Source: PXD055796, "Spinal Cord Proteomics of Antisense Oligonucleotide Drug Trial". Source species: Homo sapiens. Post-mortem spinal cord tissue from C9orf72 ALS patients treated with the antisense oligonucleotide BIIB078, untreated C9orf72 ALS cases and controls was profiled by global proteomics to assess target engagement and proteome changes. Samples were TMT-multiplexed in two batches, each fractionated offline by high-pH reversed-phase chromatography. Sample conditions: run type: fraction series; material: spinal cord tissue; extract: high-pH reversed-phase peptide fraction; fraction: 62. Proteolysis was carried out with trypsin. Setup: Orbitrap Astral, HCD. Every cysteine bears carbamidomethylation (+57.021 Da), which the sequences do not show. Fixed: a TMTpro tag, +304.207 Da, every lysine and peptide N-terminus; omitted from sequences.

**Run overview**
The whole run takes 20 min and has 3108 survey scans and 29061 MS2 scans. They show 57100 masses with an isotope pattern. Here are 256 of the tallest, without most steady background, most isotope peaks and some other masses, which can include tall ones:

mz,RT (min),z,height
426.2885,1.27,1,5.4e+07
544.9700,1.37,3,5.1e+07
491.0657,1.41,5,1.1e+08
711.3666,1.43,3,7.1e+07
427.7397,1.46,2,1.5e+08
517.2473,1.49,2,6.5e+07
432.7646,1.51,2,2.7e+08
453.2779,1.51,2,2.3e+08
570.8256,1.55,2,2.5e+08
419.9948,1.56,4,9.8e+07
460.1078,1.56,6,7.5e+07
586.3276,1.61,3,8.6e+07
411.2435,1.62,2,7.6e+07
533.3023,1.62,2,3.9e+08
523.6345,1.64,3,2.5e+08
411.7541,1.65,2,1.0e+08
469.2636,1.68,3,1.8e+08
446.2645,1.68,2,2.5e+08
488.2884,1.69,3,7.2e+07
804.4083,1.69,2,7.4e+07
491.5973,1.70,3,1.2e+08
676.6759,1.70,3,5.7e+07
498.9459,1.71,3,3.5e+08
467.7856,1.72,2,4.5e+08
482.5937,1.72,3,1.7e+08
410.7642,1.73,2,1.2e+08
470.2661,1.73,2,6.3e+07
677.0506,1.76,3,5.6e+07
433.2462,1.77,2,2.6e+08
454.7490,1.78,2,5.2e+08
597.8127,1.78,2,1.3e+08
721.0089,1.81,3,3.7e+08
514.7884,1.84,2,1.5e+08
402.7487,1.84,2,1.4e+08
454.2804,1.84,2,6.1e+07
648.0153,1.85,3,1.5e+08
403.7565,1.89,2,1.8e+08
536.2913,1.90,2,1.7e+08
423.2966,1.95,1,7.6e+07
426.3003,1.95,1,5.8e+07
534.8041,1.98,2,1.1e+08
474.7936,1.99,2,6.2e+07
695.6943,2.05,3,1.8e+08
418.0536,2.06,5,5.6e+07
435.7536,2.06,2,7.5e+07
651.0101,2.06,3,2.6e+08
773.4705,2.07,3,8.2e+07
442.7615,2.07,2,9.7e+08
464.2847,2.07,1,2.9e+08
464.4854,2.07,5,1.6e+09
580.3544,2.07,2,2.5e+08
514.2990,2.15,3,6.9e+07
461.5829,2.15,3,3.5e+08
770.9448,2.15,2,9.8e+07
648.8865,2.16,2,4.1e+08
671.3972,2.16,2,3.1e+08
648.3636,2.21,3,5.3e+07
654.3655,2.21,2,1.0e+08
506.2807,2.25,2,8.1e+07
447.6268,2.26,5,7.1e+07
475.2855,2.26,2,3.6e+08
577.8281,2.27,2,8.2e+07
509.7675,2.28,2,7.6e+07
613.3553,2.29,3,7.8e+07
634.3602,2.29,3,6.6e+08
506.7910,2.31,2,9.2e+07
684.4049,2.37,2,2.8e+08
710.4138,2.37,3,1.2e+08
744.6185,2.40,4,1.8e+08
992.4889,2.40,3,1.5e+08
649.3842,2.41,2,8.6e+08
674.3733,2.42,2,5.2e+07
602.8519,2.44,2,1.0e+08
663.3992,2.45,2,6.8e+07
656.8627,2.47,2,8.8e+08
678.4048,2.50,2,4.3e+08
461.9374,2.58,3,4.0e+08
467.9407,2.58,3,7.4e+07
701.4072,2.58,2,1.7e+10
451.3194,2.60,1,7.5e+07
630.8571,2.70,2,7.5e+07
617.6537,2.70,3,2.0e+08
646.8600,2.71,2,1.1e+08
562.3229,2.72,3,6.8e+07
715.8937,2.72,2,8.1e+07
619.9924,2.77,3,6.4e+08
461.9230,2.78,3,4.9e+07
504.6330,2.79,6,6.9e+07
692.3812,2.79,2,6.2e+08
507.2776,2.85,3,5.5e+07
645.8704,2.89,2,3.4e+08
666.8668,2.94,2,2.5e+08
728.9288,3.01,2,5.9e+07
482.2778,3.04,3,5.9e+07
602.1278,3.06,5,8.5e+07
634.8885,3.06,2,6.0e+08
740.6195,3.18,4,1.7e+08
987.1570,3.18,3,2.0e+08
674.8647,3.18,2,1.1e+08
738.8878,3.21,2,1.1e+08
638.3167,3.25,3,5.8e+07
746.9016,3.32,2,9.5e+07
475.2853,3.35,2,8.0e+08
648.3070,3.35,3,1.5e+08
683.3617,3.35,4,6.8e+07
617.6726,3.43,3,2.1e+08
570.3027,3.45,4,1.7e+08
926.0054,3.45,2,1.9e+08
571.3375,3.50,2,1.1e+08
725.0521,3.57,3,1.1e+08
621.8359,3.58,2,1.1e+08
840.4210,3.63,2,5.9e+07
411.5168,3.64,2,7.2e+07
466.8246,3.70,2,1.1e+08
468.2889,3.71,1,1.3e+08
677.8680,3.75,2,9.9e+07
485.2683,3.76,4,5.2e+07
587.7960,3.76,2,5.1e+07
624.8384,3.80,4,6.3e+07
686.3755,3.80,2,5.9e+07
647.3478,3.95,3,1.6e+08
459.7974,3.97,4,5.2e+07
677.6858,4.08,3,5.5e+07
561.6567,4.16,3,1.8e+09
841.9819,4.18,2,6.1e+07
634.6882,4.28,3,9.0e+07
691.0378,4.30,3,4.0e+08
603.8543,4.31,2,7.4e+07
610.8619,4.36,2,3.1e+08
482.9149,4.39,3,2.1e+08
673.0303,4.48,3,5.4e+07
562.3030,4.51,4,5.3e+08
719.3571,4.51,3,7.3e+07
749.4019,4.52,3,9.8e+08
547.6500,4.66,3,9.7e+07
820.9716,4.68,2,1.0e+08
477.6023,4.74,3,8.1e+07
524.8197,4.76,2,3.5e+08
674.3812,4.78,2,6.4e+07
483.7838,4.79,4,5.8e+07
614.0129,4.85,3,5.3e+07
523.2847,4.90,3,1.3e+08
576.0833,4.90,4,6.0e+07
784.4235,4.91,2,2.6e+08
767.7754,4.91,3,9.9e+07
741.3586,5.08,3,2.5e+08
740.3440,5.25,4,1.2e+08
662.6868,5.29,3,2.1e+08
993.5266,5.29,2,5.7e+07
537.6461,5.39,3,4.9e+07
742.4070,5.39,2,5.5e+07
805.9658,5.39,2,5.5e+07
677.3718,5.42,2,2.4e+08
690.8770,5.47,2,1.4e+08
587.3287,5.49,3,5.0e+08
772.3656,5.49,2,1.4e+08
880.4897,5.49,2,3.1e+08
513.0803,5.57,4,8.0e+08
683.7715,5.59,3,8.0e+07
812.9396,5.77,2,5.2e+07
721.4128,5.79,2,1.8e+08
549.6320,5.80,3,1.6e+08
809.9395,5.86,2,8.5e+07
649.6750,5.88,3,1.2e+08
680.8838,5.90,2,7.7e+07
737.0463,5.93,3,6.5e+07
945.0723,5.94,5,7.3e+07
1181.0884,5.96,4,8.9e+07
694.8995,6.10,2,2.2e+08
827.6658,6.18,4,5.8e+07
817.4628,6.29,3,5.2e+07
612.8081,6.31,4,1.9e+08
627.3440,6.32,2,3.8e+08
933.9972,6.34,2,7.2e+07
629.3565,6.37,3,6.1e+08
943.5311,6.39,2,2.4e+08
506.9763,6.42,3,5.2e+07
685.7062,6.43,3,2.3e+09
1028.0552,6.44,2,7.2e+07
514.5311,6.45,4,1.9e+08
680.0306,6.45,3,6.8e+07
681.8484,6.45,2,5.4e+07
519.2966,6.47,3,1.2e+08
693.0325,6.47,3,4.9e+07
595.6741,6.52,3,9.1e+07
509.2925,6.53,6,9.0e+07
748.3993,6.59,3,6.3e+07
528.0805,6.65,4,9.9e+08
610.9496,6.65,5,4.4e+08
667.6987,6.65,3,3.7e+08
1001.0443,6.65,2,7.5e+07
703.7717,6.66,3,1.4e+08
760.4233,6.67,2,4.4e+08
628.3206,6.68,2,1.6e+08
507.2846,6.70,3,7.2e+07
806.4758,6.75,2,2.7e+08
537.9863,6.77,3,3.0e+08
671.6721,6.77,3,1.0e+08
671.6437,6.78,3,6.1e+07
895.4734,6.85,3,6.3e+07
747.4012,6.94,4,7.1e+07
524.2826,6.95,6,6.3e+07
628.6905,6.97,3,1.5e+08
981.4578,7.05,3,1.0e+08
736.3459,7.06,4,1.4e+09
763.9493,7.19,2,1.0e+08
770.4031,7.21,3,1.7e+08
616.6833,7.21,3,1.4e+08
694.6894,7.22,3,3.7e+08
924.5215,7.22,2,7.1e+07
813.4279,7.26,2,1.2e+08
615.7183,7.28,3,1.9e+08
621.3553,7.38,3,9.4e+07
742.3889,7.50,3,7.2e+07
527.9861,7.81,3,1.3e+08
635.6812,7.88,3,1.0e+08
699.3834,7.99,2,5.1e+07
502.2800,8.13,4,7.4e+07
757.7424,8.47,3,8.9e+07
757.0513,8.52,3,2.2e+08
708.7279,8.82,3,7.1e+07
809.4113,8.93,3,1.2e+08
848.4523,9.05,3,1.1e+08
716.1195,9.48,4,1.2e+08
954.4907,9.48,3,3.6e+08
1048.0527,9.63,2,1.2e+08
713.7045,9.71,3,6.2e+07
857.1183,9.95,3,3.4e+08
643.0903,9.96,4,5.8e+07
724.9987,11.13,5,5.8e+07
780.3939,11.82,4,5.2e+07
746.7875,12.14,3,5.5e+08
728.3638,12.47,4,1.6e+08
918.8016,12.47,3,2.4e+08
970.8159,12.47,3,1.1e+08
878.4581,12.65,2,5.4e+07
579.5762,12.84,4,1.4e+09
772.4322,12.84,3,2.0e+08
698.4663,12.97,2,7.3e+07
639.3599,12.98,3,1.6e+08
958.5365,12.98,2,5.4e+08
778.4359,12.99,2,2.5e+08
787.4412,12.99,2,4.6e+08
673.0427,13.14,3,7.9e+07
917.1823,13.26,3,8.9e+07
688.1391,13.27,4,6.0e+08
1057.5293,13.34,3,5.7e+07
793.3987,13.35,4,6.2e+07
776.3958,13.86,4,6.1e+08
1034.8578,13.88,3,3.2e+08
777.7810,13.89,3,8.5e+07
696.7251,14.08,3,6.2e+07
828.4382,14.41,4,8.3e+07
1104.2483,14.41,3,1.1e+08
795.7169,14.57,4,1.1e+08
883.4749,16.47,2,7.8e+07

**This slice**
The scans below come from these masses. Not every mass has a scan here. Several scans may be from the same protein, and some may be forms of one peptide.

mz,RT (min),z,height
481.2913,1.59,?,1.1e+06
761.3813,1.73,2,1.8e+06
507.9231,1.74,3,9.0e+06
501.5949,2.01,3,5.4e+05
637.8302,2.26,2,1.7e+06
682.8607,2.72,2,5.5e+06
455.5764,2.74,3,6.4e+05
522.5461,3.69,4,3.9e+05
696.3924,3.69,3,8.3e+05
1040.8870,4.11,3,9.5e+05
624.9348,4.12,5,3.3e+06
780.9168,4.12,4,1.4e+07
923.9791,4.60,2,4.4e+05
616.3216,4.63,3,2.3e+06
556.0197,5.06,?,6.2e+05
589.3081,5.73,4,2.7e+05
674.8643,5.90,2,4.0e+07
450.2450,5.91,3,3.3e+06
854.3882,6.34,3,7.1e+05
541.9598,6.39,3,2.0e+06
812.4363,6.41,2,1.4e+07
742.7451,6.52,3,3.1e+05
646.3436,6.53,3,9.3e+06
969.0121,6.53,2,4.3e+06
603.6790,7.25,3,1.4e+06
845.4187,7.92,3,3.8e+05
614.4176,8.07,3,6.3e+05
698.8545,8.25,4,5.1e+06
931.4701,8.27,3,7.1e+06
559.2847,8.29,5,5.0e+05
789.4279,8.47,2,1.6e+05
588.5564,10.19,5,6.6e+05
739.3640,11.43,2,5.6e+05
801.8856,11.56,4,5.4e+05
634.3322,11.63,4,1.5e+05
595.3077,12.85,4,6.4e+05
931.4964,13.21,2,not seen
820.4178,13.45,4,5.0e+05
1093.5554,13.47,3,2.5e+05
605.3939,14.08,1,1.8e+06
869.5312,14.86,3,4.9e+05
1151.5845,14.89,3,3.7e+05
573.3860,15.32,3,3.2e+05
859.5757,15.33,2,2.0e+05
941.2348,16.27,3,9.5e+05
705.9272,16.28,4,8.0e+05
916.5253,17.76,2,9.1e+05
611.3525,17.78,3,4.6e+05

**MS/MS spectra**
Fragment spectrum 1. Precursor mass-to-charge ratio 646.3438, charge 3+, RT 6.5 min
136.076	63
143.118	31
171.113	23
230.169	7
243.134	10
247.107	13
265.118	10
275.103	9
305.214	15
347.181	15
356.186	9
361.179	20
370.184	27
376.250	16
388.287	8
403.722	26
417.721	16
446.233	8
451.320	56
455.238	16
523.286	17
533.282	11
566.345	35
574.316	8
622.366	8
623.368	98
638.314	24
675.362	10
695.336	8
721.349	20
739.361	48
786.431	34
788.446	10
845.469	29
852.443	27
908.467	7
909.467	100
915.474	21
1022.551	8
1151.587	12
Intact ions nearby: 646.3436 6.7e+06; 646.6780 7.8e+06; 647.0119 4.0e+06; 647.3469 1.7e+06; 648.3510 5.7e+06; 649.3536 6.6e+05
Peaks accounted for:
* 451.320 = y1 +K
* 566.345 = y2 +D
* 623.368 = y3 +G
* 786.431 = y4 +Y
* 915.474 = y5 +E
* 376.250 = b1 +A
* 523.286 = b2 +M(+15.99)
* 638.314 = b3 +D
* 739.361 = b4 +T
* 852.443 = b5 +L
* 909.467 = b6 +G
* 1022.551 = b7 +I
* 1151.587 = b8 +E
* 574.316 = b3-CH4SO
* 675.362 = b4-CH4SO
* 721.349 = b4-H2O
* 788.446 = b5-CH4SO
* 845.469 = b6-CH4SO
* 143.118 = int. LG-CO
* 171.113 = int. LG
* 243.134 = int. IE
* 136.076 = Y immonium
* 305.214 = whole tag
Proposed sequence: AM(+15.99)DTLGIEYGDK, 99%

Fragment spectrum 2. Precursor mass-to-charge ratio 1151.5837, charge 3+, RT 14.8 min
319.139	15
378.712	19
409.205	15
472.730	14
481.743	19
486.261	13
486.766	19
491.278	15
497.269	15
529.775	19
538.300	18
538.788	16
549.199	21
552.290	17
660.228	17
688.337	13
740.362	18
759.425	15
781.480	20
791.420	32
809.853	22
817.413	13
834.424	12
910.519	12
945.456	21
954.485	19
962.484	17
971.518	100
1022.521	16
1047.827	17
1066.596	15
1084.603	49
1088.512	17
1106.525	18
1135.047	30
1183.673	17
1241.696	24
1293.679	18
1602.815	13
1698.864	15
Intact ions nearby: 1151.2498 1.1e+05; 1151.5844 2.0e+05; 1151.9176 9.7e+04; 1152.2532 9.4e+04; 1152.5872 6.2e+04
Peaks accounted for:
* 759.425 = y7
* 971.518 = y9 +PD
* 486.261 = y9^2
* 1084.603 = y10 +L
* 1183.673 = y11 +V
* 491.278 = b2 +AD
* 962.484 = b6
* 481.743 = b6^2
* 1293.679 = b9 +LFA
* 1106.525 = b17^2
* 1135.047 = b18^2 +G
* 954.485 = y9-NH3
* 1066.596 = y10-H2O
* 945.456 = b6-NH3
* 529.775 = b7-NH3^2
* 486.766 = y9^2+i
Proposed sequence: ADDARQ(+0.98)LFALSCTAEEQGVLPDDLSGVIR with an M+1 precursor, 90%

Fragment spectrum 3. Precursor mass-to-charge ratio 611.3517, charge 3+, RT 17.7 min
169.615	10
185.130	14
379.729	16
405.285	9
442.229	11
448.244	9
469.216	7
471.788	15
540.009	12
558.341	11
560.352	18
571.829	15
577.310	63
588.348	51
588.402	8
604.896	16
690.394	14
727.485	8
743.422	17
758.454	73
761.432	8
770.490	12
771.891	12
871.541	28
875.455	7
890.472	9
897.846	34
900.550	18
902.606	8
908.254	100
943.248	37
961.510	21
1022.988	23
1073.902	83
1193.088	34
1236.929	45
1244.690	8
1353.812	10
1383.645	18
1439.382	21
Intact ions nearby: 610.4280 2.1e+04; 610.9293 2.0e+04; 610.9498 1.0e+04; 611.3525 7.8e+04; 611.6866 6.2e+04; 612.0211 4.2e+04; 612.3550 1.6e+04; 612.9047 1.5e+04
Peaks accounted for:
* 577.310 = y5
* 690.394 = y6 +L
* 761.432 = y7 +A
* 890.472 = y8 +E
* 961.510 = y9 +A
* 1244.690 = y12 +IGL
* 588.348 = b2 +PW
* 758.454 = b4 +IG
* 871.541 = b5 +L
* 743.422 = y7-H2O
* 560.352 = a2
Proposed sequence: PWIGLAEALGTLMR, 99%

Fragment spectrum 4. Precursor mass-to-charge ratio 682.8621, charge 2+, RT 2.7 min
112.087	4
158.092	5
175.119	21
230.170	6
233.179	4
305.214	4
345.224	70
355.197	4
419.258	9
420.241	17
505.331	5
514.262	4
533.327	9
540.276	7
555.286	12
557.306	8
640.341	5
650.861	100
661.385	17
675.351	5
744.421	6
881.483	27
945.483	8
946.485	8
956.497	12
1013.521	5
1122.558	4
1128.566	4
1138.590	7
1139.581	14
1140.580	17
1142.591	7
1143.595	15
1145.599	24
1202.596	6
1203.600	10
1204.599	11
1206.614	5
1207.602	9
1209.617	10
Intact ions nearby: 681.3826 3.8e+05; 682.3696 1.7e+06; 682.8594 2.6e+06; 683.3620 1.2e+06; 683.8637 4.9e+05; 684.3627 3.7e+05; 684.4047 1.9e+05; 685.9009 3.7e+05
Peaks accounted for:
* 175.119 = y1 +R
* 345.224 = y3 +GI
* 557.306 = y5 +PD
* 945.483 = y8 +IQM(+15.99)
* 420.241 = b1 +D
* 533.327 = b2 +I
* 661.385 = b3 +Q
* 158.092 = y1-NH3
* 540.276 = y5-NH3
* 640.341 = y6-CH4SO
* 881.483 = y8-CH4SO
* 744.421 = b4-CH4SO
* 956.497 = b6-CH4SO
* 1013.521 = b7-CH4SO
* 505.331 = a2
* 650.861 = parent-CH4SO^2
* 112.087 = R-NH3 immonium
* 305.214 = whole tag
* 946.485 = y8+i
Proposed sequence: DIQM(+15.99)PDGIR, 99%

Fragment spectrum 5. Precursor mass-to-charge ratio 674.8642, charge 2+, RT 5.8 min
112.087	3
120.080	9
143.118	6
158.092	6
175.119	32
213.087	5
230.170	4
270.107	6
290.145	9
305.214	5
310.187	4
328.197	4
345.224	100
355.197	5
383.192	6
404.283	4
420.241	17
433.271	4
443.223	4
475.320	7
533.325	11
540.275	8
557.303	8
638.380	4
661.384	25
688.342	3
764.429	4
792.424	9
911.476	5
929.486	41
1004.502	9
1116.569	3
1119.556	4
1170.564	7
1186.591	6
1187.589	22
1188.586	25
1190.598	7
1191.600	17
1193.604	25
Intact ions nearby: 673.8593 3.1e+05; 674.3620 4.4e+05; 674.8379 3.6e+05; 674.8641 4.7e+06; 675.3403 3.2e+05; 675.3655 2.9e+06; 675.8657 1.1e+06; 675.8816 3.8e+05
Compared with scan 4, the neutral mass is about 16.00 Da lighter. Recurring here: that scan's b1, b2, b3, y1, y3 and y5. Shifted by that mass: scan 4's y8 to 929.486.
Peaks accounted for:
* 175.119 = y1 +R
* 345.224 = y3 +GI
* 557.303 = y5 +PD
* 688.342 = y6 +M
* 929.486 = y8 +IQ
* 420.241 = b1 +D
* 533.325 = b2 +I
* 661.384 = b3 +Q
* 792.424 = b4 +M
* 1004.502 = b6 +PD
* 158.092 = y1-NH3
* 328.197 = y3-NH3
* 443.223 = y4-NH3
* 540.275 = y5-NH3
* 911.476 = y8-H2O
* 764.429 = a4
* 213.087 = int. PD
* 270.107 = int. PDG
* 383.192 = int. PDGI
* 112.087 = R-NH3 immonium
* 305.214 = whole tag
Proposed sequence: DIQMPDGIR, 99%

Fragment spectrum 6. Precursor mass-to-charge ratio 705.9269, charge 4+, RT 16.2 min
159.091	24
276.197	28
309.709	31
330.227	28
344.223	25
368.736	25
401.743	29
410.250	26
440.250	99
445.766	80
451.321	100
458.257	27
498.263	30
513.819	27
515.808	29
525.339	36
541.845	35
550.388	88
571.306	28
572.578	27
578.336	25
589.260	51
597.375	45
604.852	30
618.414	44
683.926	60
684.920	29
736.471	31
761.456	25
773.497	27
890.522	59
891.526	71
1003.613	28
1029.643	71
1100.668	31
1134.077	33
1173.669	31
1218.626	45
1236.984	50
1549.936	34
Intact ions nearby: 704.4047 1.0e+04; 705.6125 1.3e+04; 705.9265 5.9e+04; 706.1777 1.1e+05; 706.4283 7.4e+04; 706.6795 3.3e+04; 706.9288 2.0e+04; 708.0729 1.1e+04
Peaks accounted for:
* 451.321 = y1 +K
* 550.388 = y2 +V
* 736.471 = y3 +W
* 368.736 = y3^2
* 618.414 = b3 +LSL
* 890.522 = b6 +SNA
* 1003.613 = b7 +I
* 1173.669 = b9-H2O
* 159.091 = W immonium
Proposed sequence: LSLSNAISTALPLTQ(+0.98)LRWVK, 80% / LSLSNAISTALPLTQLRWVK with an M+1 precursor, 5%
Either deamidation, or the instrument picked a heavier isotope.

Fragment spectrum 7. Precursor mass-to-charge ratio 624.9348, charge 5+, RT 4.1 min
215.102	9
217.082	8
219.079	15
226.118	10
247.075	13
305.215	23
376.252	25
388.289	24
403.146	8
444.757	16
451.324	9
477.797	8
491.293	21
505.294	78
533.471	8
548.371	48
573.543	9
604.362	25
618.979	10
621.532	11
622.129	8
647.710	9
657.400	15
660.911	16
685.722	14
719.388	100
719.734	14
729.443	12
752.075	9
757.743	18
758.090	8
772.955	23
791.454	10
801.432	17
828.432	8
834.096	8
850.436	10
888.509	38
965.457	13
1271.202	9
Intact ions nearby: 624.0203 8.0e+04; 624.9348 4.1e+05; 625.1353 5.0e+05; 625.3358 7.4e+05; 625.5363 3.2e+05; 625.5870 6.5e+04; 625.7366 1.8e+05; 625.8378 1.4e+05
Peaks accounted for:
* 451.324 = y1 +K
* 548.371 = y2 +P
* 791.454 = y5 +GGE
* 888.509 = y6 +P
* 444.757 = y6^2
* 660.911 = y7^2 +K
* 729.443 = y8^2 +H
* 772.955 = y9^2 +S
* 685.722 = y14^3
* 757.743 = y16^3 +DT
* 801.432 = y17^3 +M
* 376.252 = b1 +A
* 505.294 = b2 +E
* 604.362 = b3 +V
* 719.388 = b4 +D
* 850.436 = b5 +M
* 965.457 = b6 +D
* 621.532 = parent-NH3^5
* 215.102 = int. VD
* 217.082 = int. DT
* 219.079 = int. DM-CO
* 226.118 = int. PQ
* 247.075 = int. DM
* 403.146 = int. DTDA
* 657.400 = int. SHK
* 305.215 = whole tag
Proposed sequence: AEVDMDTDAPQVSHKPGGEPK, 99%

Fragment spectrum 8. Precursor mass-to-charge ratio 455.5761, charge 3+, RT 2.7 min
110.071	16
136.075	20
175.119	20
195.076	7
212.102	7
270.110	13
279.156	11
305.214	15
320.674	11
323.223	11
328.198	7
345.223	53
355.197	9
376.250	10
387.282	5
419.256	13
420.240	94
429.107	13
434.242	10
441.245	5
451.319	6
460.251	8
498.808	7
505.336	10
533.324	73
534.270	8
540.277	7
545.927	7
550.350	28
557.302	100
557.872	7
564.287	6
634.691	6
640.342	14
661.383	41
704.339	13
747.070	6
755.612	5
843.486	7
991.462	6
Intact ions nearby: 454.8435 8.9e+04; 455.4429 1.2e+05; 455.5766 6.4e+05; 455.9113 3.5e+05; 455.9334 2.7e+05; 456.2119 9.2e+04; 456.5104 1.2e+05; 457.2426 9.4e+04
The same neutral mass as scan 4, at another charge and at about the same time. Shared peaks include scan 4's b1, b2, b3, y1, y3 and y5.
Peaks accounted for:
* 175.119 = y1 +R
* 345.223 = y3 +GI
* 460.251 = y4 +D
* 557.302 = y5 +P
* 279.156 = y5^2
* 704.339 = y6 +M(+15.99)
* 420.240 = b1 +D
* 533.324 = b2 +I
* 661.383 = b3 +Q
* 328.198 = y3-NH3
* 540.277 = y5-NH3
* 640.342 = y6-CH4SO
* 434.242 = parent-CH4SO^3
* 270.110 = int. PDG
* 305.214 = whole tag
Proposed sequence: DIQM(+15.99)PDGIR, 99%

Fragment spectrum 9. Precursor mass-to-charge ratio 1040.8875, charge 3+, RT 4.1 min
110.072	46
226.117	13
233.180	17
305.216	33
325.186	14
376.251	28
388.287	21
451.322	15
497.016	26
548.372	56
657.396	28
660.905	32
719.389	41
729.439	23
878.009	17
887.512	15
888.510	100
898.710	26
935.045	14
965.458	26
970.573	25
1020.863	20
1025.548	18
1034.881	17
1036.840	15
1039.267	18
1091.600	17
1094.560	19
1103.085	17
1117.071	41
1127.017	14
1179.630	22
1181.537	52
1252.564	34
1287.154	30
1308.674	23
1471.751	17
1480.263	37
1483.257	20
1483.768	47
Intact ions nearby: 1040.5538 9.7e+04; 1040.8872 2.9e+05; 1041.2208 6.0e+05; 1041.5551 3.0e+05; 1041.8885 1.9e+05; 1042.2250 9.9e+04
Same neutral mass as scan 7, at another charge and at about the same time. Recurring here: scan 7's b1, b4, b6, y1, y2, y6, y7^2 and y8^2.
Peaks accounted for:
* 451.322 = y1 +K
* 548.372 = y2 +P
* 888.510 = y6
* 660.905 = y7^2 +K
* 729.439 = y8^2 +H
* 935.045 = y12^2
* 970.573 = y13^2 +A
* 1308.674 = y19^2
* 376.251 = b1 +A
* 719.389 = b4 +EVD
* 965.458 = b6 +MD
* 1181.537 = b8 +TD
* 1252.564 = b9 +A
* 1117.071 = b15^2
* 1287.154 = b19^2
* 878.009 = y11-NH3^2
* 1034.881 = parent-H2O^3
* 226.117 = int. PQ
* 325.186 = int. PQV
* 657.396 = int. SHK
* 110.072 = H immonium
* 305.216 = whole tag
Proposed sequence: AEVDMDTDAPQVSHKPGGEPK, 99%

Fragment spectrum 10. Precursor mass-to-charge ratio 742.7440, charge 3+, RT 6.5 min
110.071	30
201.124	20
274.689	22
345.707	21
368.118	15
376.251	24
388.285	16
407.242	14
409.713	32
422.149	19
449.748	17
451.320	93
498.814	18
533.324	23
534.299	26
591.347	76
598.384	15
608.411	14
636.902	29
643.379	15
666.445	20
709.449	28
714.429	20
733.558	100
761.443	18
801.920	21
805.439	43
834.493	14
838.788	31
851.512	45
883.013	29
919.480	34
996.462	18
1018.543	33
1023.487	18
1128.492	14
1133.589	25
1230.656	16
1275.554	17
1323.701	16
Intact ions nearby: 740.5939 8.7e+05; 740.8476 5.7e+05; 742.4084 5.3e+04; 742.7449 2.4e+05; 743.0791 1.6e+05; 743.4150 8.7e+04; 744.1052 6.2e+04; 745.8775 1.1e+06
Peaks accounted for:
* 451.320 = y1 +K
* 608.411 = y2 +R(+0.98)
* 709.449 = y3 +T
* 851.512 = y5 +AA
* 376.251 = b1 +A
* 591.347 = b4 +GTG
* 805.439 = b6 +VD
* 919.480 = b7 +N
* 1018.543 = b8 +V
* 1133.589 = b9 +D
* 834.493 = y5-NH3
Proposed sequence: AGTGVDNVDLEAATR(+0.98)K, 90%

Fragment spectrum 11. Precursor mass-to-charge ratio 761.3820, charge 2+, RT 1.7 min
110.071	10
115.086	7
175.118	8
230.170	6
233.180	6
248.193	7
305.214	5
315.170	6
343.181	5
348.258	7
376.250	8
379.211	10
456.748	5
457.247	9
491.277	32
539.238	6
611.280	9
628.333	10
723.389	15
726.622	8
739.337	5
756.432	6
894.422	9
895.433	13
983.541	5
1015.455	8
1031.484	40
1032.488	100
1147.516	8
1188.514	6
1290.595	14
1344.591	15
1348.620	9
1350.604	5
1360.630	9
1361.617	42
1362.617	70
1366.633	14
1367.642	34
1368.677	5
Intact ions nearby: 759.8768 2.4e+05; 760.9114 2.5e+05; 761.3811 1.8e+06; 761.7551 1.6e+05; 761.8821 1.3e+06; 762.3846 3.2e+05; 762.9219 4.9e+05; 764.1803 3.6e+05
Peaks accounted for:
* 175.118 = y1 +R
* 379.211 = y3 +FG
* 539.238 = y4 +C
* 894.422 = y8
* 1031.484 = y9 +H
* 376.250 = b1 +A
* 491.277 = b2 +D
* 628.333 = b3 +H
* 456.748 = b6^2 +GVQ
* 348.258 = a1
* 110.071 = H immonium
* 305.214 = whole tag
Proposed sequence: ADHGVQACFGR, 99%

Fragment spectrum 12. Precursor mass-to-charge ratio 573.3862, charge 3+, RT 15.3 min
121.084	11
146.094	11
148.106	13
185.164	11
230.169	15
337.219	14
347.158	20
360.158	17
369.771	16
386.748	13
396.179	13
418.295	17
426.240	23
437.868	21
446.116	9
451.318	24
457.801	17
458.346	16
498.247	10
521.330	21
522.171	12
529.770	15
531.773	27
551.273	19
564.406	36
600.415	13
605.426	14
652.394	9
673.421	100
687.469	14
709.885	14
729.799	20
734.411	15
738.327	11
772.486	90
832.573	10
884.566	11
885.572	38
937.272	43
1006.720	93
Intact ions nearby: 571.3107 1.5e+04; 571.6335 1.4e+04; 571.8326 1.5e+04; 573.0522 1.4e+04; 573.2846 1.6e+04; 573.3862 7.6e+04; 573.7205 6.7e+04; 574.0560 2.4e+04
Peaks accounted for:
* 451.318 = y1 +K
* 564.406 = y2 +L
* 418.295 = b1 +L
* 673.421 = b4 +SPA
* 772.486 = b5 +V
* 885.572 = b6 +I
Proposed sequence: LSPAVIVGLLK, 99%

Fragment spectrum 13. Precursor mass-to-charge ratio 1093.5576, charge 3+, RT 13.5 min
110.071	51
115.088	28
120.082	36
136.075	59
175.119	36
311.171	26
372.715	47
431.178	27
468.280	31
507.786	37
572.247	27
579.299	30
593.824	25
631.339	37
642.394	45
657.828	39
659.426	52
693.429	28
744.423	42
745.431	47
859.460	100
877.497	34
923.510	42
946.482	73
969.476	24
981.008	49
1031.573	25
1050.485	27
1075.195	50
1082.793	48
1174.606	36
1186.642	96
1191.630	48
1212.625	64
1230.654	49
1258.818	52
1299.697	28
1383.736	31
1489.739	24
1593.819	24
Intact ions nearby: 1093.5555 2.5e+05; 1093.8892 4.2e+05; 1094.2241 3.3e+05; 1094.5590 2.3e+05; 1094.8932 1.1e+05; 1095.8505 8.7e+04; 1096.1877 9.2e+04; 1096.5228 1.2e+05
Peaks accounted for:
* 175.119 = y1 +R
* 468.280 = b1 +Y
* 631.339 = b2 +Y
* 744.423 = b3 +L
* 859.460 = b4 +D
* 946.482 = b5 +S
* 1174.606 = b7 +LD
* 1212.625 = y10-NH3
* 431.178 = int. DSLD
* 136.075 = Y immonium
* 745.431 = b3+i
Proposed sequence: YYLDSLDRIGAADYQPTEQ(+0.98)DILRTR with an M+1 precursor, 70% / YYLDSLDRIGAADYQ(+0.98)PTEQDILRTR with an M+1 precursor, 5%

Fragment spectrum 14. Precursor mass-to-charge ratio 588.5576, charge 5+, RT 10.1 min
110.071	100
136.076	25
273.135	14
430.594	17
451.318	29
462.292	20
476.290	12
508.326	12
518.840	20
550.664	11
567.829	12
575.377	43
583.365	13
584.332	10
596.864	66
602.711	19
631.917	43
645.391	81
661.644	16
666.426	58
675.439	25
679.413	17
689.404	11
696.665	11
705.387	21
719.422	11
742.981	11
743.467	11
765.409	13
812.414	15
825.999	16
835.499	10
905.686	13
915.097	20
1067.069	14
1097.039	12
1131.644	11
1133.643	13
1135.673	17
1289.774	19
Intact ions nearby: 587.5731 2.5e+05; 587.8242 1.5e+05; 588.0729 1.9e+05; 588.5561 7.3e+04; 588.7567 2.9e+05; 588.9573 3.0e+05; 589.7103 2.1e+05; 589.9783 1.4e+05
Peaks accounted for:
* 451.318 = y1 +K
* 679.413 = y3 +PM
* 835.499 = y4 +R
* 596.864 = y7^2 +PIF
* 1289.774 = y8 +P
* 645.391 = y8^2
* 430.594 = y8^3
* 476.290 = y9^3 +H
* 462.292 = b3^2 +KAD
* 518.840 = b4^2 +L
* 575.377 = b5^2 +I
* 631.917 = b6^2 +L
* 675.439 = b7^2 +S
* 550.664 = b9^3 +YH
* 666.426 = b7-H2O^2
* 110.071 = H immonium
* 136.076 = Y immonium
Proposed sequence: KADLILSYHPPIFRPMK, 99%

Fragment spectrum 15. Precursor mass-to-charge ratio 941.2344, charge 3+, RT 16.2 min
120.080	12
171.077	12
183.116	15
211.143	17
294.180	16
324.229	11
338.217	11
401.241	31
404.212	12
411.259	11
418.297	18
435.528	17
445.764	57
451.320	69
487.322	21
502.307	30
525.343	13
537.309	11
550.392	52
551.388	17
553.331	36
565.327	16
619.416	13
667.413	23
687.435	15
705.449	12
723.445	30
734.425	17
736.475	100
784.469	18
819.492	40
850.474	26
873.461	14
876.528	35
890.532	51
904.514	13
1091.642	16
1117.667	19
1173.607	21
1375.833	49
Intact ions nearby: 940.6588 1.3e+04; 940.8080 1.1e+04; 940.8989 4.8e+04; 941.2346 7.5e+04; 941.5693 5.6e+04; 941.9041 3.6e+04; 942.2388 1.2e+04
Peaks accounted for:
* 451.320 = y1 +K
* 550.392 = y2 +V
* 736.475 = y3 +W
* 723.445 = y9^2
* 418.297 = b1 +L
* 705.449 = b4 +SLS
* 819.492 = b5 +N
* 890.532 = b6 +A
* 1375.833 = b11
* 1117.667 = y6-NH3
* 487.322 = b2-H2O
* 687.435 = b4-H2O
* 211.143 = int. LP
* 324.229 = int. LPL
Proposed sequence: LSLSNAISTALPLTQ(+0.98)LRWVK with an M+1 precursor, 90%

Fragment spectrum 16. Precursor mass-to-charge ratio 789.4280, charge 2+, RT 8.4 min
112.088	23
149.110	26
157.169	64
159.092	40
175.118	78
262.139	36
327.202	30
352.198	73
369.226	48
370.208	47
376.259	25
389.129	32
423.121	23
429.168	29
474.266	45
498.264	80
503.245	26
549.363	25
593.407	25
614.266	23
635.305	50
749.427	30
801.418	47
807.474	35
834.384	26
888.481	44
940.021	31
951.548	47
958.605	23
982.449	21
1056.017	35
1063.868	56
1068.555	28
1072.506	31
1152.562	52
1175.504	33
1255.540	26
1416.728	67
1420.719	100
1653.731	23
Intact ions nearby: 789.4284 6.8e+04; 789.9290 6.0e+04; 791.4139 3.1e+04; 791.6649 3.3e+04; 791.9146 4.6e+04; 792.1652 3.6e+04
Peaks accounted for:
* 175.118 = y1 +R
* 369.226 = y3 +PP
* 498.264 = y4 +E
* 376.259 = b1 +A
* 951.548 = b6
* 352.198 = y3-NH3
* 1072.506 = y9-NH3
* 112.088 = R-NH3 immonium
Proposed sequence: ALDVFTEEPPR, 99%

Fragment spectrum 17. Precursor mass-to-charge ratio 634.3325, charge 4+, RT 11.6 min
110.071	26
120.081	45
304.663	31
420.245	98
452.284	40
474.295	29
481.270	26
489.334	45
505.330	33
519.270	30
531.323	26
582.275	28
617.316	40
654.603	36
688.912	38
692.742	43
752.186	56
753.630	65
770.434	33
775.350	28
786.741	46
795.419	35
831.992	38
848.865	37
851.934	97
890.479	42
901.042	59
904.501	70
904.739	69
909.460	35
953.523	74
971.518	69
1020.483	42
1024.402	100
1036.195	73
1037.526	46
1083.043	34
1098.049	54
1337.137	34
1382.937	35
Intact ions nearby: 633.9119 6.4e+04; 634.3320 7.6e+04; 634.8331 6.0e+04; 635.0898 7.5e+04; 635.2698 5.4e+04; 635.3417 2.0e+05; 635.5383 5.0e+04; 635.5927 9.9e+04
Peaks accounted for:
* 531.323 = y5
* 971.518 = y9
* 489.334 = b2 +AL
* 1037.526 = b7
* 953.523 = y9-H2O
* 890.479 = b6-H2O
Proposed sequence: ALSCTAEEQGVLPDDLSGVIR, 60%

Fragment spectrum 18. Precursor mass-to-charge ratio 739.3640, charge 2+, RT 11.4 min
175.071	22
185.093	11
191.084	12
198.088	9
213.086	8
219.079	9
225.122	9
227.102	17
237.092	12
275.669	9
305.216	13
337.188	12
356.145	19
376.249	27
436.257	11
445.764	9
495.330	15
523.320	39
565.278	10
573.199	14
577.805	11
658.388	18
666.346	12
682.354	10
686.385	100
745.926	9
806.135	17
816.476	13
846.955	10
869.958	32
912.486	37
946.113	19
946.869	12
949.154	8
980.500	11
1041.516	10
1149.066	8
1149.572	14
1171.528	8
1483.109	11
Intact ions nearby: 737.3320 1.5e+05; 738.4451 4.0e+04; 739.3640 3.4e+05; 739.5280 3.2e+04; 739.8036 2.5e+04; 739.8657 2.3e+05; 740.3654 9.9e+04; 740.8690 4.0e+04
Peaks accounted for:
* 237.092 = y2 +SM
* 376.249 = b1 +A
* 523.320 = b2 +F
* 686.385 = b3 +Y
* 912.486 = b5 +PE
* 1041.516 = b6 +E
* 219.079 = y2-H2O
* 495.330 = a2
* 658.388 = a3
* 175.071 = int. SS
* 227.102 = int. PE
* 356.145 = int. PEE
* 305.216 = whole tag
Proposed sequence: AFYPEEISSM, 99%

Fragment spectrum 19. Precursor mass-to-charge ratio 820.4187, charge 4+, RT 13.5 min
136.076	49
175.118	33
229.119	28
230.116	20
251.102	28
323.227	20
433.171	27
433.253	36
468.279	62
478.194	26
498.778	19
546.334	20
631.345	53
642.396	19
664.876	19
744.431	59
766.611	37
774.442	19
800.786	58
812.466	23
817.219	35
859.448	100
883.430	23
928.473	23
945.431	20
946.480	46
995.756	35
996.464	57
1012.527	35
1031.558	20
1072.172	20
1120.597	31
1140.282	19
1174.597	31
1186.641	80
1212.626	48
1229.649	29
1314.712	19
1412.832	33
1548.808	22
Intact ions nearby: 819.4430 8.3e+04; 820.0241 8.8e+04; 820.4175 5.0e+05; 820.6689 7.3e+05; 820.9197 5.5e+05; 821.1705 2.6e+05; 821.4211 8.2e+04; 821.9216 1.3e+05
Peaks accounted for:
* 175.118 = y1 +R
* 1031.558 = y8
* 1229.649 = y10 +PT
* 468.279 = b1 +Y
* 631.345 = b2 +Y
* 744.431 = b3 +L
* 859.448 = b4 +D
* 946.480 = b5 +S
* 1174.597 = b7 +LD
* 1212.626 = y10-NH3
* 928.473 = b5-H2O
* 229.119 = int. LD
* 478.194 = int. ADYQ
* 136.076 = Y immonium
Proposed sequence: YYLDSLDRIGAADYQPTEQ(+0.98)DILRTR with an M+1 precursor, 90%

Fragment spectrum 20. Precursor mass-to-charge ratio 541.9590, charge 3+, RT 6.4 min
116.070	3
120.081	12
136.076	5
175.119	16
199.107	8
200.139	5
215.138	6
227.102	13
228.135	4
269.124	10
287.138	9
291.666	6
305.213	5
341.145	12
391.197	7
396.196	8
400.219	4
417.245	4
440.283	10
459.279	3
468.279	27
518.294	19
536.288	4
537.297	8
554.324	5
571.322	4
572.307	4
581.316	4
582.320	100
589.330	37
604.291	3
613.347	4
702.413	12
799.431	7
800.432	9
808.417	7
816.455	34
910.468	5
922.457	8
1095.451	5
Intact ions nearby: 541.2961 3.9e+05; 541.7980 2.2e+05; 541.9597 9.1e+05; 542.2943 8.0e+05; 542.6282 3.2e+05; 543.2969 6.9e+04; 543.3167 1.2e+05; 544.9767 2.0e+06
Peaks accounted for:
* 175.119 = y1 +R
* 417.245 = y3 +LE
* 518.294 = y4 +T
* 589.330 = y5 +A
* 702.413 = y6 +L
* 816.455 = y7 +N
* 468.279 = b1 +Y
* 582.320 = b2 +N
* 808.417 = b4 +PE
* 922.457 = b5 +N
* 287.138 = y2-NH3
* 400.219 = y3-NH3
* 571.322 = y5-H2O
* 572.307 = y5-NH3
* 799.431 = y7-NH3
* 440.283 = a1
* 554.324 = a2
* 536.288 = parent-NH3^3
* 199.107 = int. PE-CO
* 200.139 = int. NL-CO
* 215.138 = int. TL
* 227.102 = int. PE
* 228.135 = int. NL
* 341.145 = int. NPE
* 136.076 = Y immonium
* 305.213 = whole tag
Proposed sequence: YNPENLATLER, 99%

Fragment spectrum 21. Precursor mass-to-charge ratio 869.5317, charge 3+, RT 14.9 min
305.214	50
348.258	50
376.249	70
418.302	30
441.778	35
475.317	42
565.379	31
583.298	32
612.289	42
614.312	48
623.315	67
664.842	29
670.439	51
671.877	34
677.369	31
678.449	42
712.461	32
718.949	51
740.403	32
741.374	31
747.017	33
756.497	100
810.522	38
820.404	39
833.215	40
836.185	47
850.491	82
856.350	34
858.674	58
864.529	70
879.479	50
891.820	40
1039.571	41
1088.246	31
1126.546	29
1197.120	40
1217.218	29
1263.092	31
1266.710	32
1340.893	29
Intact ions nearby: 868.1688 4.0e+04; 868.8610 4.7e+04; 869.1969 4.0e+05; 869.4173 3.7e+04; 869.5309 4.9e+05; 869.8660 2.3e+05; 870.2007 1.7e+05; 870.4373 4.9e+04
Peaks accounted for:
* 810.522 = y7
* 670.439 = y9^2 +PK
* 418.302 = b1 +L
* 678.449 = b3 +FL
* 1039.571 = b6 +TME
* 1266.710 = b8 +IN
* 718.949 = y10-NH3^2
* 305.214 = whole tag
Proposed sequence: LFLTMEINPKVPVNLLR with an M+1 precursor, 65%

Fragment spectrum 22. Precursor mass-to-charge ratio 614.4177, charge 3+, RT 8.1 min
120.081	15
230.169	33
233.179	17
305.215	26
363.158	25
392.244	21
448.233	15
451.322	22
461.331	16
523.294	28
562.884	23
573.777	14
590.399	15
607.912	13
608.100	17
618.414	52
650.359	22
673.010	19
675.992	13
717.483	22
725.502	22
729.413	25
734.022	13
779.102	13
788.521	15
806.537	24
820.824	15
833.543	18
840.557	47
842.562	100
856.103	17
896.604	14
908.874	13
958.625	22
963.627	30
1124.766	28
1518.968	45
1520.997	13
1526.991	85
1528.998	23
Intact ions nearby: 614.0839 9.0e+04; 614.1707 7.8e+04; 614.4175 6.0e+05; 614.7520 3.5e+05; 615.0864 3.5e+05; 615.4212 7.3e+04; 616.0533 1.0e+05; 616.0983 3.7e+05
Peaks accounted for:
* 451.322 = y1 +K
* 1124.766 = y5
* 562.884 = y5^2
* 725.502 = y8^2 +LLV
* 392.244 = b1 +S
* 618.414 = b3 +LL
* 717.483 = b4 +V
* 788.521 = b5 +A
* 958.625 = b7 +GL
* 305.215 = whole tag
Proposed sequence: SLLVAGLKK, 99%

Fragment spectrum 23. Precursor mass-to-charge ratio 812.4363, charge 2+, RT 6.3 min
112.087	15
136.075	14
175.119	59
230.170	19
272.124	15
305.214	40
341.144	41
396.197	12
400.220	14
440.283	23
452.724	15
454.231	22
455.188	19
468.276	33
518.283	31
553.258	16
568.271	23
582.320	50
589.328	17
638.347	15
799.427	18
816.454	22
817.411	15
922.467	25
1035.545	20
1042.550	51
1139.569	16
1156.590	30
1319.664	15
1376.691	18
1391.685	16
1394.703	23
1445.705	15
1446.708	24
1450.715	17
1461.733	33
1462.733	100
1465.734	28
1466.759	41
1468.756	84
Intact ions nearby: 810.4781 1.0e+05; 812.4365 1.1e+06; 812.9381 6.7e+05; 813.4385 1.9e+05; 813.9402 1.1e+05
Same neutral mass as scan 20, in a different charge state and at about the same time. The peaks in common include that scan's b1, b2, y1, y5 and y7.
Peaks accounted for:
* 175.119 = y1 +R
* 589.328 = y5
* 816.454 = y7 +NL
* 1042.550 = y9 +PE
* 1156.590 = y10 +N
* 468.276 = b1 +Y
* 582.320 = b2 +N
* 1035.545 = b6
* 400.220 = y3-NH3
* 799.427 = y7-NH3
* 1139.569 = y10-NH3
* 440.283 = a1
* 341.144 = int. NPE
* 454.231 = int. PENL
* 455.188 = int. NPEN
* 112.087 = R-NH3 immonium
* 136.075 = Y immonium
* 305.214 = whole tag
Proposed sequence: YNPENLATLER, 99%

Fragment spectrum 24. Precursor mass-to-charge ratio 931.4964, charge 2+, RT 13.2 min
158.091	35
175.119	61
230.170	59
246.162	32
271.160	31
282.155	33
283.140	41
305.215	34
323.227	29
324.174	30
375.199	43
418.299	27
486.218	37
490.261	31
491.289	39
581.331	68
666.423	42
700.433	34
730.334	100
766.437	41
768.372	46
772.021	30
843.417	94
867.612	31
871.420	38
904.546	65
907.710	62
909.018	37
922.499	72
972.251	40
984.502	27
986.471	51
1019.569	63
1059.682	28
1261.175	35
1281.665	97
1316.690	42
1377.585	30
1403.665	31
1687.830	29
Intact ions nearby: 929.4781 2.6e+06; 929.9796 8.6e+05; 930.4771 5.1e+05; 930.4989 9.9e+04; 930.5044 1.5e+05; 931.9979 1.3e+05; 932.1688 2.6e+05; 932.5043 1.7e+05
Peaks accounted for:
* 175.119 = y1 +R
* 375.199 = y3 +EA
* 730.334 = y6 +PEE
* 843.417 = y7 +I
* 1281.665 = y11
* 581.331 = b2 +FE
* 904.546 = b5 +LPL
* 1019.569 = b6 +D
* 158.091 = y1-NH3
* 922.499 = parent-H2O^2
* 305.215 = whole tag
Proposed sequence: FELPLDIPEEEAR, 98%

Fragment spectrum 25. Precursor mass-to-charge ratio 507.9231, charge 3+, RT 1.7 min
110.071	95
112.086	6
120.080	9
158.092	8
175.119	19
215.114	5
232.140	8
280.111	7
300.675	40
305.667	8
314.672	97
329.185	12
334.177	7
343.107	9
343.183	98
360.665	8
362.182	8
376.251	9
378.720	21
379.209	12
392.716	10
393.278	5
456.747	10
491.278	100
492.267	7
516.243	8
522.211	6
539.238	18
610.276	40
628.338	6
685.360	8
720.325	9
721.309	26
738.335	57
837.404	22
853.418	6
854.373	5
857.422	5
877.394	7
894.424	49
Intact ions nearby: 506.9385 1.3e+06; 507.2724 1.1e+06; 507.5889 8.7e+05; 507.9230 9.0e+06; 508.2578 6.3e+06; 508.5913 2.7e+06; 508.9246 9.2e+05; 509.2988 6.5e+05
The same neutral mass as scan 11, at another charge and at about the same time. Shared peaks include scan 11's b1, b2, b3, b6^2, y1, y3, y4 and y8.
Peaks accounted for:
* 175.119 = y1 +R
* 232.140 = y2 +G
* 379.209 = y3 +F
* 539.238 = y4 +C
* 610.276 = y5 +A
* 738.335 = y6 +Q
* 837.404 = y7 +V
* 894.424 = y8 +G
* 516.243 = y9^2 +H
* 376.251 = b1 +A
* 491.278 = b2 +D
* 628.338 = b3 +H
* 314.672 = b3^2
* 685.360 = b4 +G
* 343.183 = b4^2
* 392.716 = b5^2 +V
* 456.747 = b6^2 +Q
* 492.267 = b7^2 +A
* 158.092 = y1-NH3
* 215.114 = y2-NH3
* 362.182 = y3-NH3
* 522.211 = y4-NH3
* 721.309 = y6-NH3
* 877.394 = y8-NH3
* 305.667 = b3-H2O^2
* 334.177 = b4-H2O^2
* 110.071 = H immonium
* 112.086 = R-NH3 immonium
* 120.080 = F immonium
Proposed sequence: ADHGVQACFGR, 99%

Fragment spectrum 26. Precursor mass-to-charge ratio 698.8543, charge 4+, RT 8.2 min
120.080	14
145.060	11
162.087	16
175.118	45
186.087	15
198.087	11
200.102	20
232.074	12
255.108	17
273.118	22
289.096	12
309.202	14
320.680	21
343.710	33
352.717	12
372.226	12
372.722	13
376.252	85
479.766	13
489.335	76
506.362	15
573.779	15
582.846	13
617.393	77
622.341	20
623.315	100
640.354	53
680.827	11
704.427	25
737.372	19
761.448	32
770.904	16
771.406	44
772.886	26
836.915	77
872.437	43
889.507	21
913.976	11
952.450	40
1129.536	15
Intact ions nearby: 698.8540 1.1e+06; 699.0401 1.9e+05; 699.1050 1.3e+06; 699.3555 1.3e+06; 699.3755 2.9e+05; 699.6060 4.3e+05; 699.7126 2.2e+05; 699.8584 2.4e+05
Peaks accounted for:
* 175.118 = y1 +R
* 640.354 = y5
* 320.680 = y5^2
* 573.779 = y9^2
* 623.315 = y10^2 +V
* 680.827 = y11^2 +D
* 737.372 = y12^2 +L
* 772.886 = y13^2 +A
* 836.915 = y15^2 +GA
* 872.437 = y16^2 +A
* 952.450 = y17^2 +C
* 376.252 = b1 +A
* 489.335 = b2 +L
* 617.393 = b3 +Q
* 704.427 = b4 +S
* 761.448 = b5 +G
* 889.507 = b6 +Q
* 273.118 = y2-NH3
* 622.341 = y5-H2O
* 1129.536 = y9-NH3
* 145.060 = int. SG
* 186.087 = int. GQ
* 200.102 = int. AGA
* 232.074 = int. CA
* 289.096 = int. QC
* 120.080 = F immonium
Proposed sequence: ALQSGQCAGAALDVFTEEPPRDR, 99%

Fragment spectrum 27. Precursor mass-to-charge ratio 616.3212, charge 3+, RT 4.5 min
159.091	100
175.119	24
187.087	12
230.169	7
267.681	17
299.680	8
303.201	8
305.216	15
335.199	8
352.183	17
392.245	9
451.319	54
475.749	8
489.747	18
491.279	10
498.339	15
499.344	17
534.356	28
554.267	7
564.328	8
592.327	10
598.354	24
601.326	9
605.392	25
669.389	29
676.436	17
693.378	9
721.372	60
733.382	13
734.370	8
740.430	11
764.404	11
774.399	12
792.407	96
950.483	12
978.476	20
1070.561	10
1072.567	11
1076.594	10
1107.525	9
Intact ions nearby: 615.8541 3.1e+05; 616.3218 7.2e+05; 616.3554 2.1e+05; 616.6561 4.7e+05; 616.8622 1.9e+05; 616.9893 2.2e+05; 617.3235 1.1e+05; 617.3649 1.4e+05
Peaks accounted for:
* 451.319 = y1 +K
* 598.354 = y2 +M(+15.99)
* 299.680 = y2^2
* 669.389 = y3 +A
* 335.199 = y3^2
* 740.430 = y4 +A
* 491.279 = b2 +EG
* 592.327 = b3 +T
* 721.372 = b4 +E
* 792.407 = b5 +A
* 978.476 = b6 +W
* 1107.525 = b7 +E
* 534.356 = y2-CH4SO
* 267.681 = y2-CH4SO^2
* 605.392 = y3-CH4SO
* 303.201 = y3-CH4SO^2
* 774.399 = b5-H2O
* 564.328 = a3
* 764.404 = a5
* 950.483 = a6
* 159.091 = W immonium
* 305.216 = whole tag
Proposed sequence: EGTEAWEAAM(+15.99)K, 99%

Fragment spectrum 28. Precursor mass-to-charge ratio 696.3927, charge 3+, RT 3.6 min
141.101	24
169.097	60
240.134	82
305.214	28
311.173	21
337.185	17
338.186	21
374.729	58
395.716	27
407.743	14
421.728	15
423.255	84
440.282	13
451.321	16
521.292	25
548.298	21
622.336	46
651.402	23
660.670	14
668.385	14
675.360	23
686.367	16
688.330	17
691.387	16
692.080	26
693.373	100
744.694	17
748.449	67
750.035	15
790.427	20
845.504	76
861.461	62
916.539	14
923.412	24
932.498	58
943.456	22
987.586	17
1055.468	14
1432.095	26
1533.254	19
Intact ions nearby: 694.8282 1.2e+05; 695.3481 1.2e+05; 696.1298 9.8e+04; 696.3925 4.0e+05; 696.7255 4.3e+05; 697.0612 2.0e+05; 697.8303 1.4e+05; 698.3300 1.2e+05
Peaks accounted for:
* 451.321 = y1 +K
* 651.402 = y3 +AE
* 748.449 = y4 +P
* 374.729 = y4^2
* 845.504 = y5 +P
* 423.255 = y5^2
* 916.539 = y6 +A
* 987.586 = y7 +A
* 521.292 = b2 +SE
* 622.336 = b3 +T
* 693.373 = b4 +A
* 790.427 = b5 +P
* 861.461 = b6 +A
* 932.498 = b7 +A
* 675.360 = b4-H2O
* 141.101 = int. AP-CO
* 169.097 = int. AP
* 240.134 = int. APA
* 311.173 = int. APAA
* 337.185 = int. PAAP
* 305.214 = whole tag
Proposed sequence: SETAPAAPAAAPPAEK, 90%

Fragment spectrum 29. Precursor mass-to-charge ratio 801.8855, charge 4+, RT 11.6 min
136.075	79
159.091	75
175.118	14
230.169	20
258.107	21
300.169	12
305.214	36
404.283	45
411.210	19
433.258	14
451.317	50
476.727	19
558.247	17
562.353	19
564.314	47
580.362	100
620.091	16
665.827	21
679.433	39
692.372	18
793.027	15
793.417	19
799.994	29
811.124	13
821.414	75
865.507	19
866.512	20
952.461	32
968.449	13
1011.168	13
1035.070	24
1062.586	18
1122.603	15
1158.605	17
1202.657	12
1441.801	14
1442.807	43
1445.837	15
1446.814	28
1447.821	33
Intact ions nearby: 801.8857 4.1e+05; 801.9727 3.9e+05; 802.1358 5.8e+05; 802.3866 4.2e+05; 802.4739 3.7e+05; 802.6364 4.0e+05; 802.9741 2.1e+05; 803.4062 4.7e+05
Peaks accounted for:
* 451.317 = y1 +K
* 580.362 = y2 +E
* 679.433 = y3 +V
* 865.507 = y4 +W
* 433.258 = y4^2
* 404.283 = b1 +V
* 564.314 = b2 +C
* 692.372 = b3 +Q
* 821.414 = b4 +E
* 952.461 = b5 +M
* 562.353 = y2-H2O
* 1062.586 = y7-CH4SO
* 793.417 = a4
* 258.107 = int. QE
* 136.075 = Y immonium
* 159.091 = W immonium
* 305.214 = whole tag
* 866.512 = y4+i
Proposed sequence: VCQEMYLTYGDGEEVGGM(+15.99)WVEK, 45% / VCQEM(+15.99)YLTYGDGEEVGGMWVEK, 45%
Same sequence; the site is what is uncertain.

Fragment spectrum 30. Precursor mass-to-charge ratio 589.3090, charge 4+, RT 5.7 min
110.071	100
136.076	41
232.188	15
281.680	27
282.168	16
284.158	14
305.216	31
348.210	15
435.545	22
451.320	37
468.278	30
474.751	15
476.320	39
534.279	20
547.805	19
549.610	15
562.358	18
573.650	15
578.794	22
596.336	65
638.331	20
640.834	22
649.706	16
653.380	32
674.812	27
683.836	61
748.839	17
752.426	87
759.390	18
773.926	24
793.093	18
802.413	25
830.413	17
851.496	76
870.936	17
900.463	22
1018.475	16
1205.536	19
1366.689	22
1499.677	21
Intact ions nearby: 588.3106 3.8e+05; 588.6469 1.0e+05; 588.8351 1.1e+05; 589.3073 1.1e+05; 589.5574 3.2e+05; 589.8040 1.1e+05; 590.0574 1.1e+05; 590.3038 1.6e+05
Peaks accounted for:
* 451.320 = y1 +K
* 683.836 = y8^2
* 830.413 = y11^2 +GVH
* 468.278 = b1 +Y
* 596.336 = b2 +Q
* 752.426 = b4 +VG
* 851.496 = b5 +V
* 640.834 = b8^2 +HYE
* 562.358 = y2-H2O
* 281.680 = y2-H2O^2
* 282.168 = y2-NH3^2
* 870.936 = y12-H2O^2
* 110.071 = H immonium
* 136.076 = Y immonium
* 305.216 = whole tag
Proposed sequence: YQVGVHYELTEEEK + a sodium ion in place of a proton (+21.982 Da) (site open), 90%

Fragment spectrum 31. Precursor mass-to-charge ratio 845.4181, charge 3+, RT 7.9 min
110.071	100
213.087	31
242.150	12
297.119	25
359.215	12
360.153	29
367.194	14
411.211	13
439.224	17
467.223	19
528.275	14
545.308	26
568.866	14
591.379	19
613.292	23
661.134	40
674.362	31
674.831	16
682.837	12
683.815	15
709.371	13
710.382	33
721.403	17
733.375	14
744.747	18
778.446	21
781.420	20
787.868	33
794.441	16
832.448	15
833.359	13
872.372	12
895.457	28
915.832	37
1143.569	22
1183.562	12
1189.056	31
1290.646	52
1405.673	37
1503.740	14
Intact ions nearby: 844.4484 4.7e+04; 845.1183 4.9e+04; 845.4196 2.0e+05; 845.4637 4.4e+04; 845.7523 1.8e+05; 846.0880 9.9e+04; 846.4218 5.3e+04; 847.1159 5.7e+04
Peaks accounted for:
* 545.308 = y4
* 1143.569 = y9
* 1290.646 = y10 +F
* 1405.673 = y11 +D
* 710.382 = b3 +QYN
* 781.420 = b4 +A
* 895.457 = b5 +N
* 528.275 = y4-NH3
* 360.153 = int. PDF
* 110.071 = H immonium
Proposed sequence: QYNANHPDFPMQIEQLER, 90%

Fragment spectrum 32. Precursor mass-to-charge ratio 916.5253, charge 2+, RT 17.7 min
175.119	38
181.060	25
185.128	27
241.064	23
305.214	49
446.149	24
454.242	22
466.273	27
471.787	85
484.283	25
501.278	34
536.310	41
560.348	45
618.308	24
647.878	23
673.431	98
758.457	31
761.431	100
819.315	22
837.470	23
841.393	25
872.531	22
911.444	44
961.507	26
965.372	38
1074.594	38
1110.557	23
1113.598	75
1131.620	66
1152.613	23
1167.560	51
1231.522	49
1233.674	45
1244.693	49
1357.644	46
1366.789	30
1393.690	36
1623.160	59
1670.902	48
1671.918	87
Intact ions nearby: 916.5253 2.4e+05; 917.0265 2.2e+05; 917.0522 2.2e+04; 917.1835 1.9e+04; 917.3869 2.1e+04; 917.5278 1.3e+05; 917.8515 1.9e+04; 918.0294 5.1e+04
The same neutral mass as scan 3, in a different charge state and at about the same time. The peaks in common include that scan's b4, y7, y9 and y12.
Peaks accounted for:
* 175.119 = y1 +R
* 761.431 = y7
* 961.507 = y9 +AE
* 1074.594 = y10 +L
* 1131.620 = y11 +G
* 1244.693 = y12 +I
* 758.457 = b4
* 1113.598 = y11-H2O
* 560.348 = a2
* 673.431 = a3
* 305.214 = whole tag
Proposed sequence: PWIGLAEALGTLMR, 90%

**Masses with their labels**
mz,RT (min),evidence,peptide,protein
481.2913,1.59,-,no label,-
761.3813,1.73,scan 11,ADHGVQACFGR,GNAI2
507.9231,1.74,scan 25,ADHGVQACFGR,GNAI2
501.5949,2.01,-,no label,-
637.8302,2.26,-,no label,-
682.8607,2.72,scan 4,DIQM(+15.99)PDGIR,DYNC1H1
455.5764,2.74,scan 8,DIQM(+15.99)PDGIR,DYNC1H1
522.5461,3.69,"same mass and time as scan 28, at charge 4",SETAPAAPAAAPPAEK,-
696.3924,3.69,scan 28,SETAPAAPAAAPPAEK,-
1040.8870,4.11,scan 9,AEVDMDTDAPQVSHKPGGEPK,DYNC1H1
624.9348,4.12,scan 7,AEVDMDTDAPQVSHKPGGEPK,DYNC1H1
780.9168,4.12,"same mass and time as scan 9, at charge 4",AEVDMDTDAPQVSHKPGGEPK,DYNC1H1
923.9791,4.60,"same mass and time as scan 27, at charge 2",EGTEAWEAAM(+15.99)K,DYNC1H1
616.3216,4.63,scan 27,EGTEAWEAAM(+15.99)K,DYNC1H1
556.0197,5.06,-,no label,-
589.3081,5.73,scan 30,YQVGVHYELTEEEK with a sodium ion in place of a proton (+21.982 Da) (unlocalised),DYNC1H1
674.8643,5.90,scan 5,DIQMPDGIR,DYNC1H1
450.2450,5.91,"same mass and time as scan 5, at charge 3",DIQMPDGIR,DYNC1H1
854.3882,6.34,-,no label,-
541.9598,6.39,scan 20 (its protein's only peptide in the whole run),YNPENLATLER,EIF3K (rests on one peptide)
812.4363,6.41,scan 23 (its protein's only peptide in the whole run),YNPENLATLER,EIF3K (rests on one peptide)
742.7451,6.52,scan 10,AGTGVDNVDLEAATR(+0.98)K,PHGDH
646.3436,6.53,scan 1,AM(+15.99)DTLGIEYGDK,GNAO1
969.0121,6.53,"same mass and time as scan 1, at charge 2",AM(+15.99)DTLGIEYGDK,GNAO1
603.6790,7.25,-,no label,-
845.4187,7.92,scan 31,QYNANHPDFPMQIEQLER,DYNC1H1
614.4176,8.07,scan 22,SLLVAGLKK,DYNC1H1
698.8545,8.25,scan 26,ALQSGQCAGAALDVFTEEPPRDR,PHGDH
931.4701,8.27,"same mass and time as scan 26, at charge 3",ALQSGQCAGAALDVFTEEPPRDR,PHGDH
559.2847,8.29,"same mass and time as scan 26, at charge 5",ALQSGQCAGAALDVFTEEPPRDR,PHGDH
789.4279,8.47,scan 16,ALDVFTEEPPR,PHGDH
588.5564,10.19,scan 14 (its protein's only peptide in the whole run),KADLILSYHPPIFRPMK,NIF3L1 (rests on one peptide)
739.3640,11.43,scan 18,AFYPEEISSM,HSPA1A (or a close relative)
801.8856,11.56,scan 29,VCQEMYLTYGDGEEVGGM(+15.99)WVEK (site uncertain),DYNC1H1
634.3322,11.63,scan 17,ALSCTAEEQGVLPDDLSGVIR (uncertain),"GNAI2, if the peptide is right"
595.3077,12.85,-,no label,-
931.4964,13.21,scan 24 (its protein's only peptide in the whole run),FELPLDIPEEEAR,UNC13A (rests on one peptide)
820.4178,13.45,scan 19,YYLDSLDRIGAADYQPTEQ(+0.98)DILRTR with an M+1 precursor,GNAO1
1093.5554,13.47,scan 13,YYLDSLDRIGAADYQPTEQ(+0.98)DILRTR with an M+1 precursor (uncertain),"GNAO1, if the peptide is right"
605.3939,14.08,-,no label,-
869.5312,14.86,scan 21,LFLTMEINPKVPVNLLR with an M+1 precursor (uncertain),"DYNC1H1, if the peptide is right"
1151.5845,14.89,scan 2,ADDARQ(+0.98)LFALSCTAEEQGVLPDDLSGVIR with an M+1 precursor,GNAI2
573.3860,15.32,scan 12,LSPAVIVGLLK,PHGDH
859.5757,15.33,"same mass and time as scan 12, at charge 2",LSPAVIVGLLK,PHGDH
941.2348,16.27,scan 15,LSLSNAISTALPLTQ(+0.98)LRWVK with an M+1 precursor,DYNC1H1
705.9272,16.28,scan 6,LSLSNAISTALPLTQ(+0.98)LRWVK (uncertain),DYNC1H1
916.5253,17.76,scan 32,PWIGLAEALGTLMR,PHGDH
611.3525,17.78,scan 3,PWIGLAEALGTLMR,PHGDH

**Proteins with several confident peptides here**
- Scans 1 and 19: 2 peptides of Guanine nucleotide-binding protein G(o) subunit alpha (GNAO1, P09471). These scans cover residues 87-98 and 155-179 of its 354 residues. Scan 13 may belong here too.
- Scans 2, 11 and 25: 2 peptides of Guanine nucleotide-binding protein G(i) subunit alpha-2 (GNAI2, P04899). These scans cover residues 101-129 and 133-143 of its 355 residues. Scan 17 may belong here too.
- Scans 3, 10, 12, 16, 26 and 32: 5 peptides of D-3-phosphoglycerate dehydrogenase (PHGDH, O43175). These scans cover residues 76-91, 248-270, 331-344 and 370-380 of its 533 residues.
- Scans 4, 5, 6, 7, 8, 9, 15, 22, 27, 29, 30 and 31: 8 peptides of Cytoplasmic dynein 1 heavy chain 1 (DYNC1H1, Q14204). These scans cover residues 541-551, 802-810, 934-954, 1004-1017, 2185-2206, 2471-2488, 4293-4301 and 4575-4594 of its 4646 residues. Scan 21 may belong here too.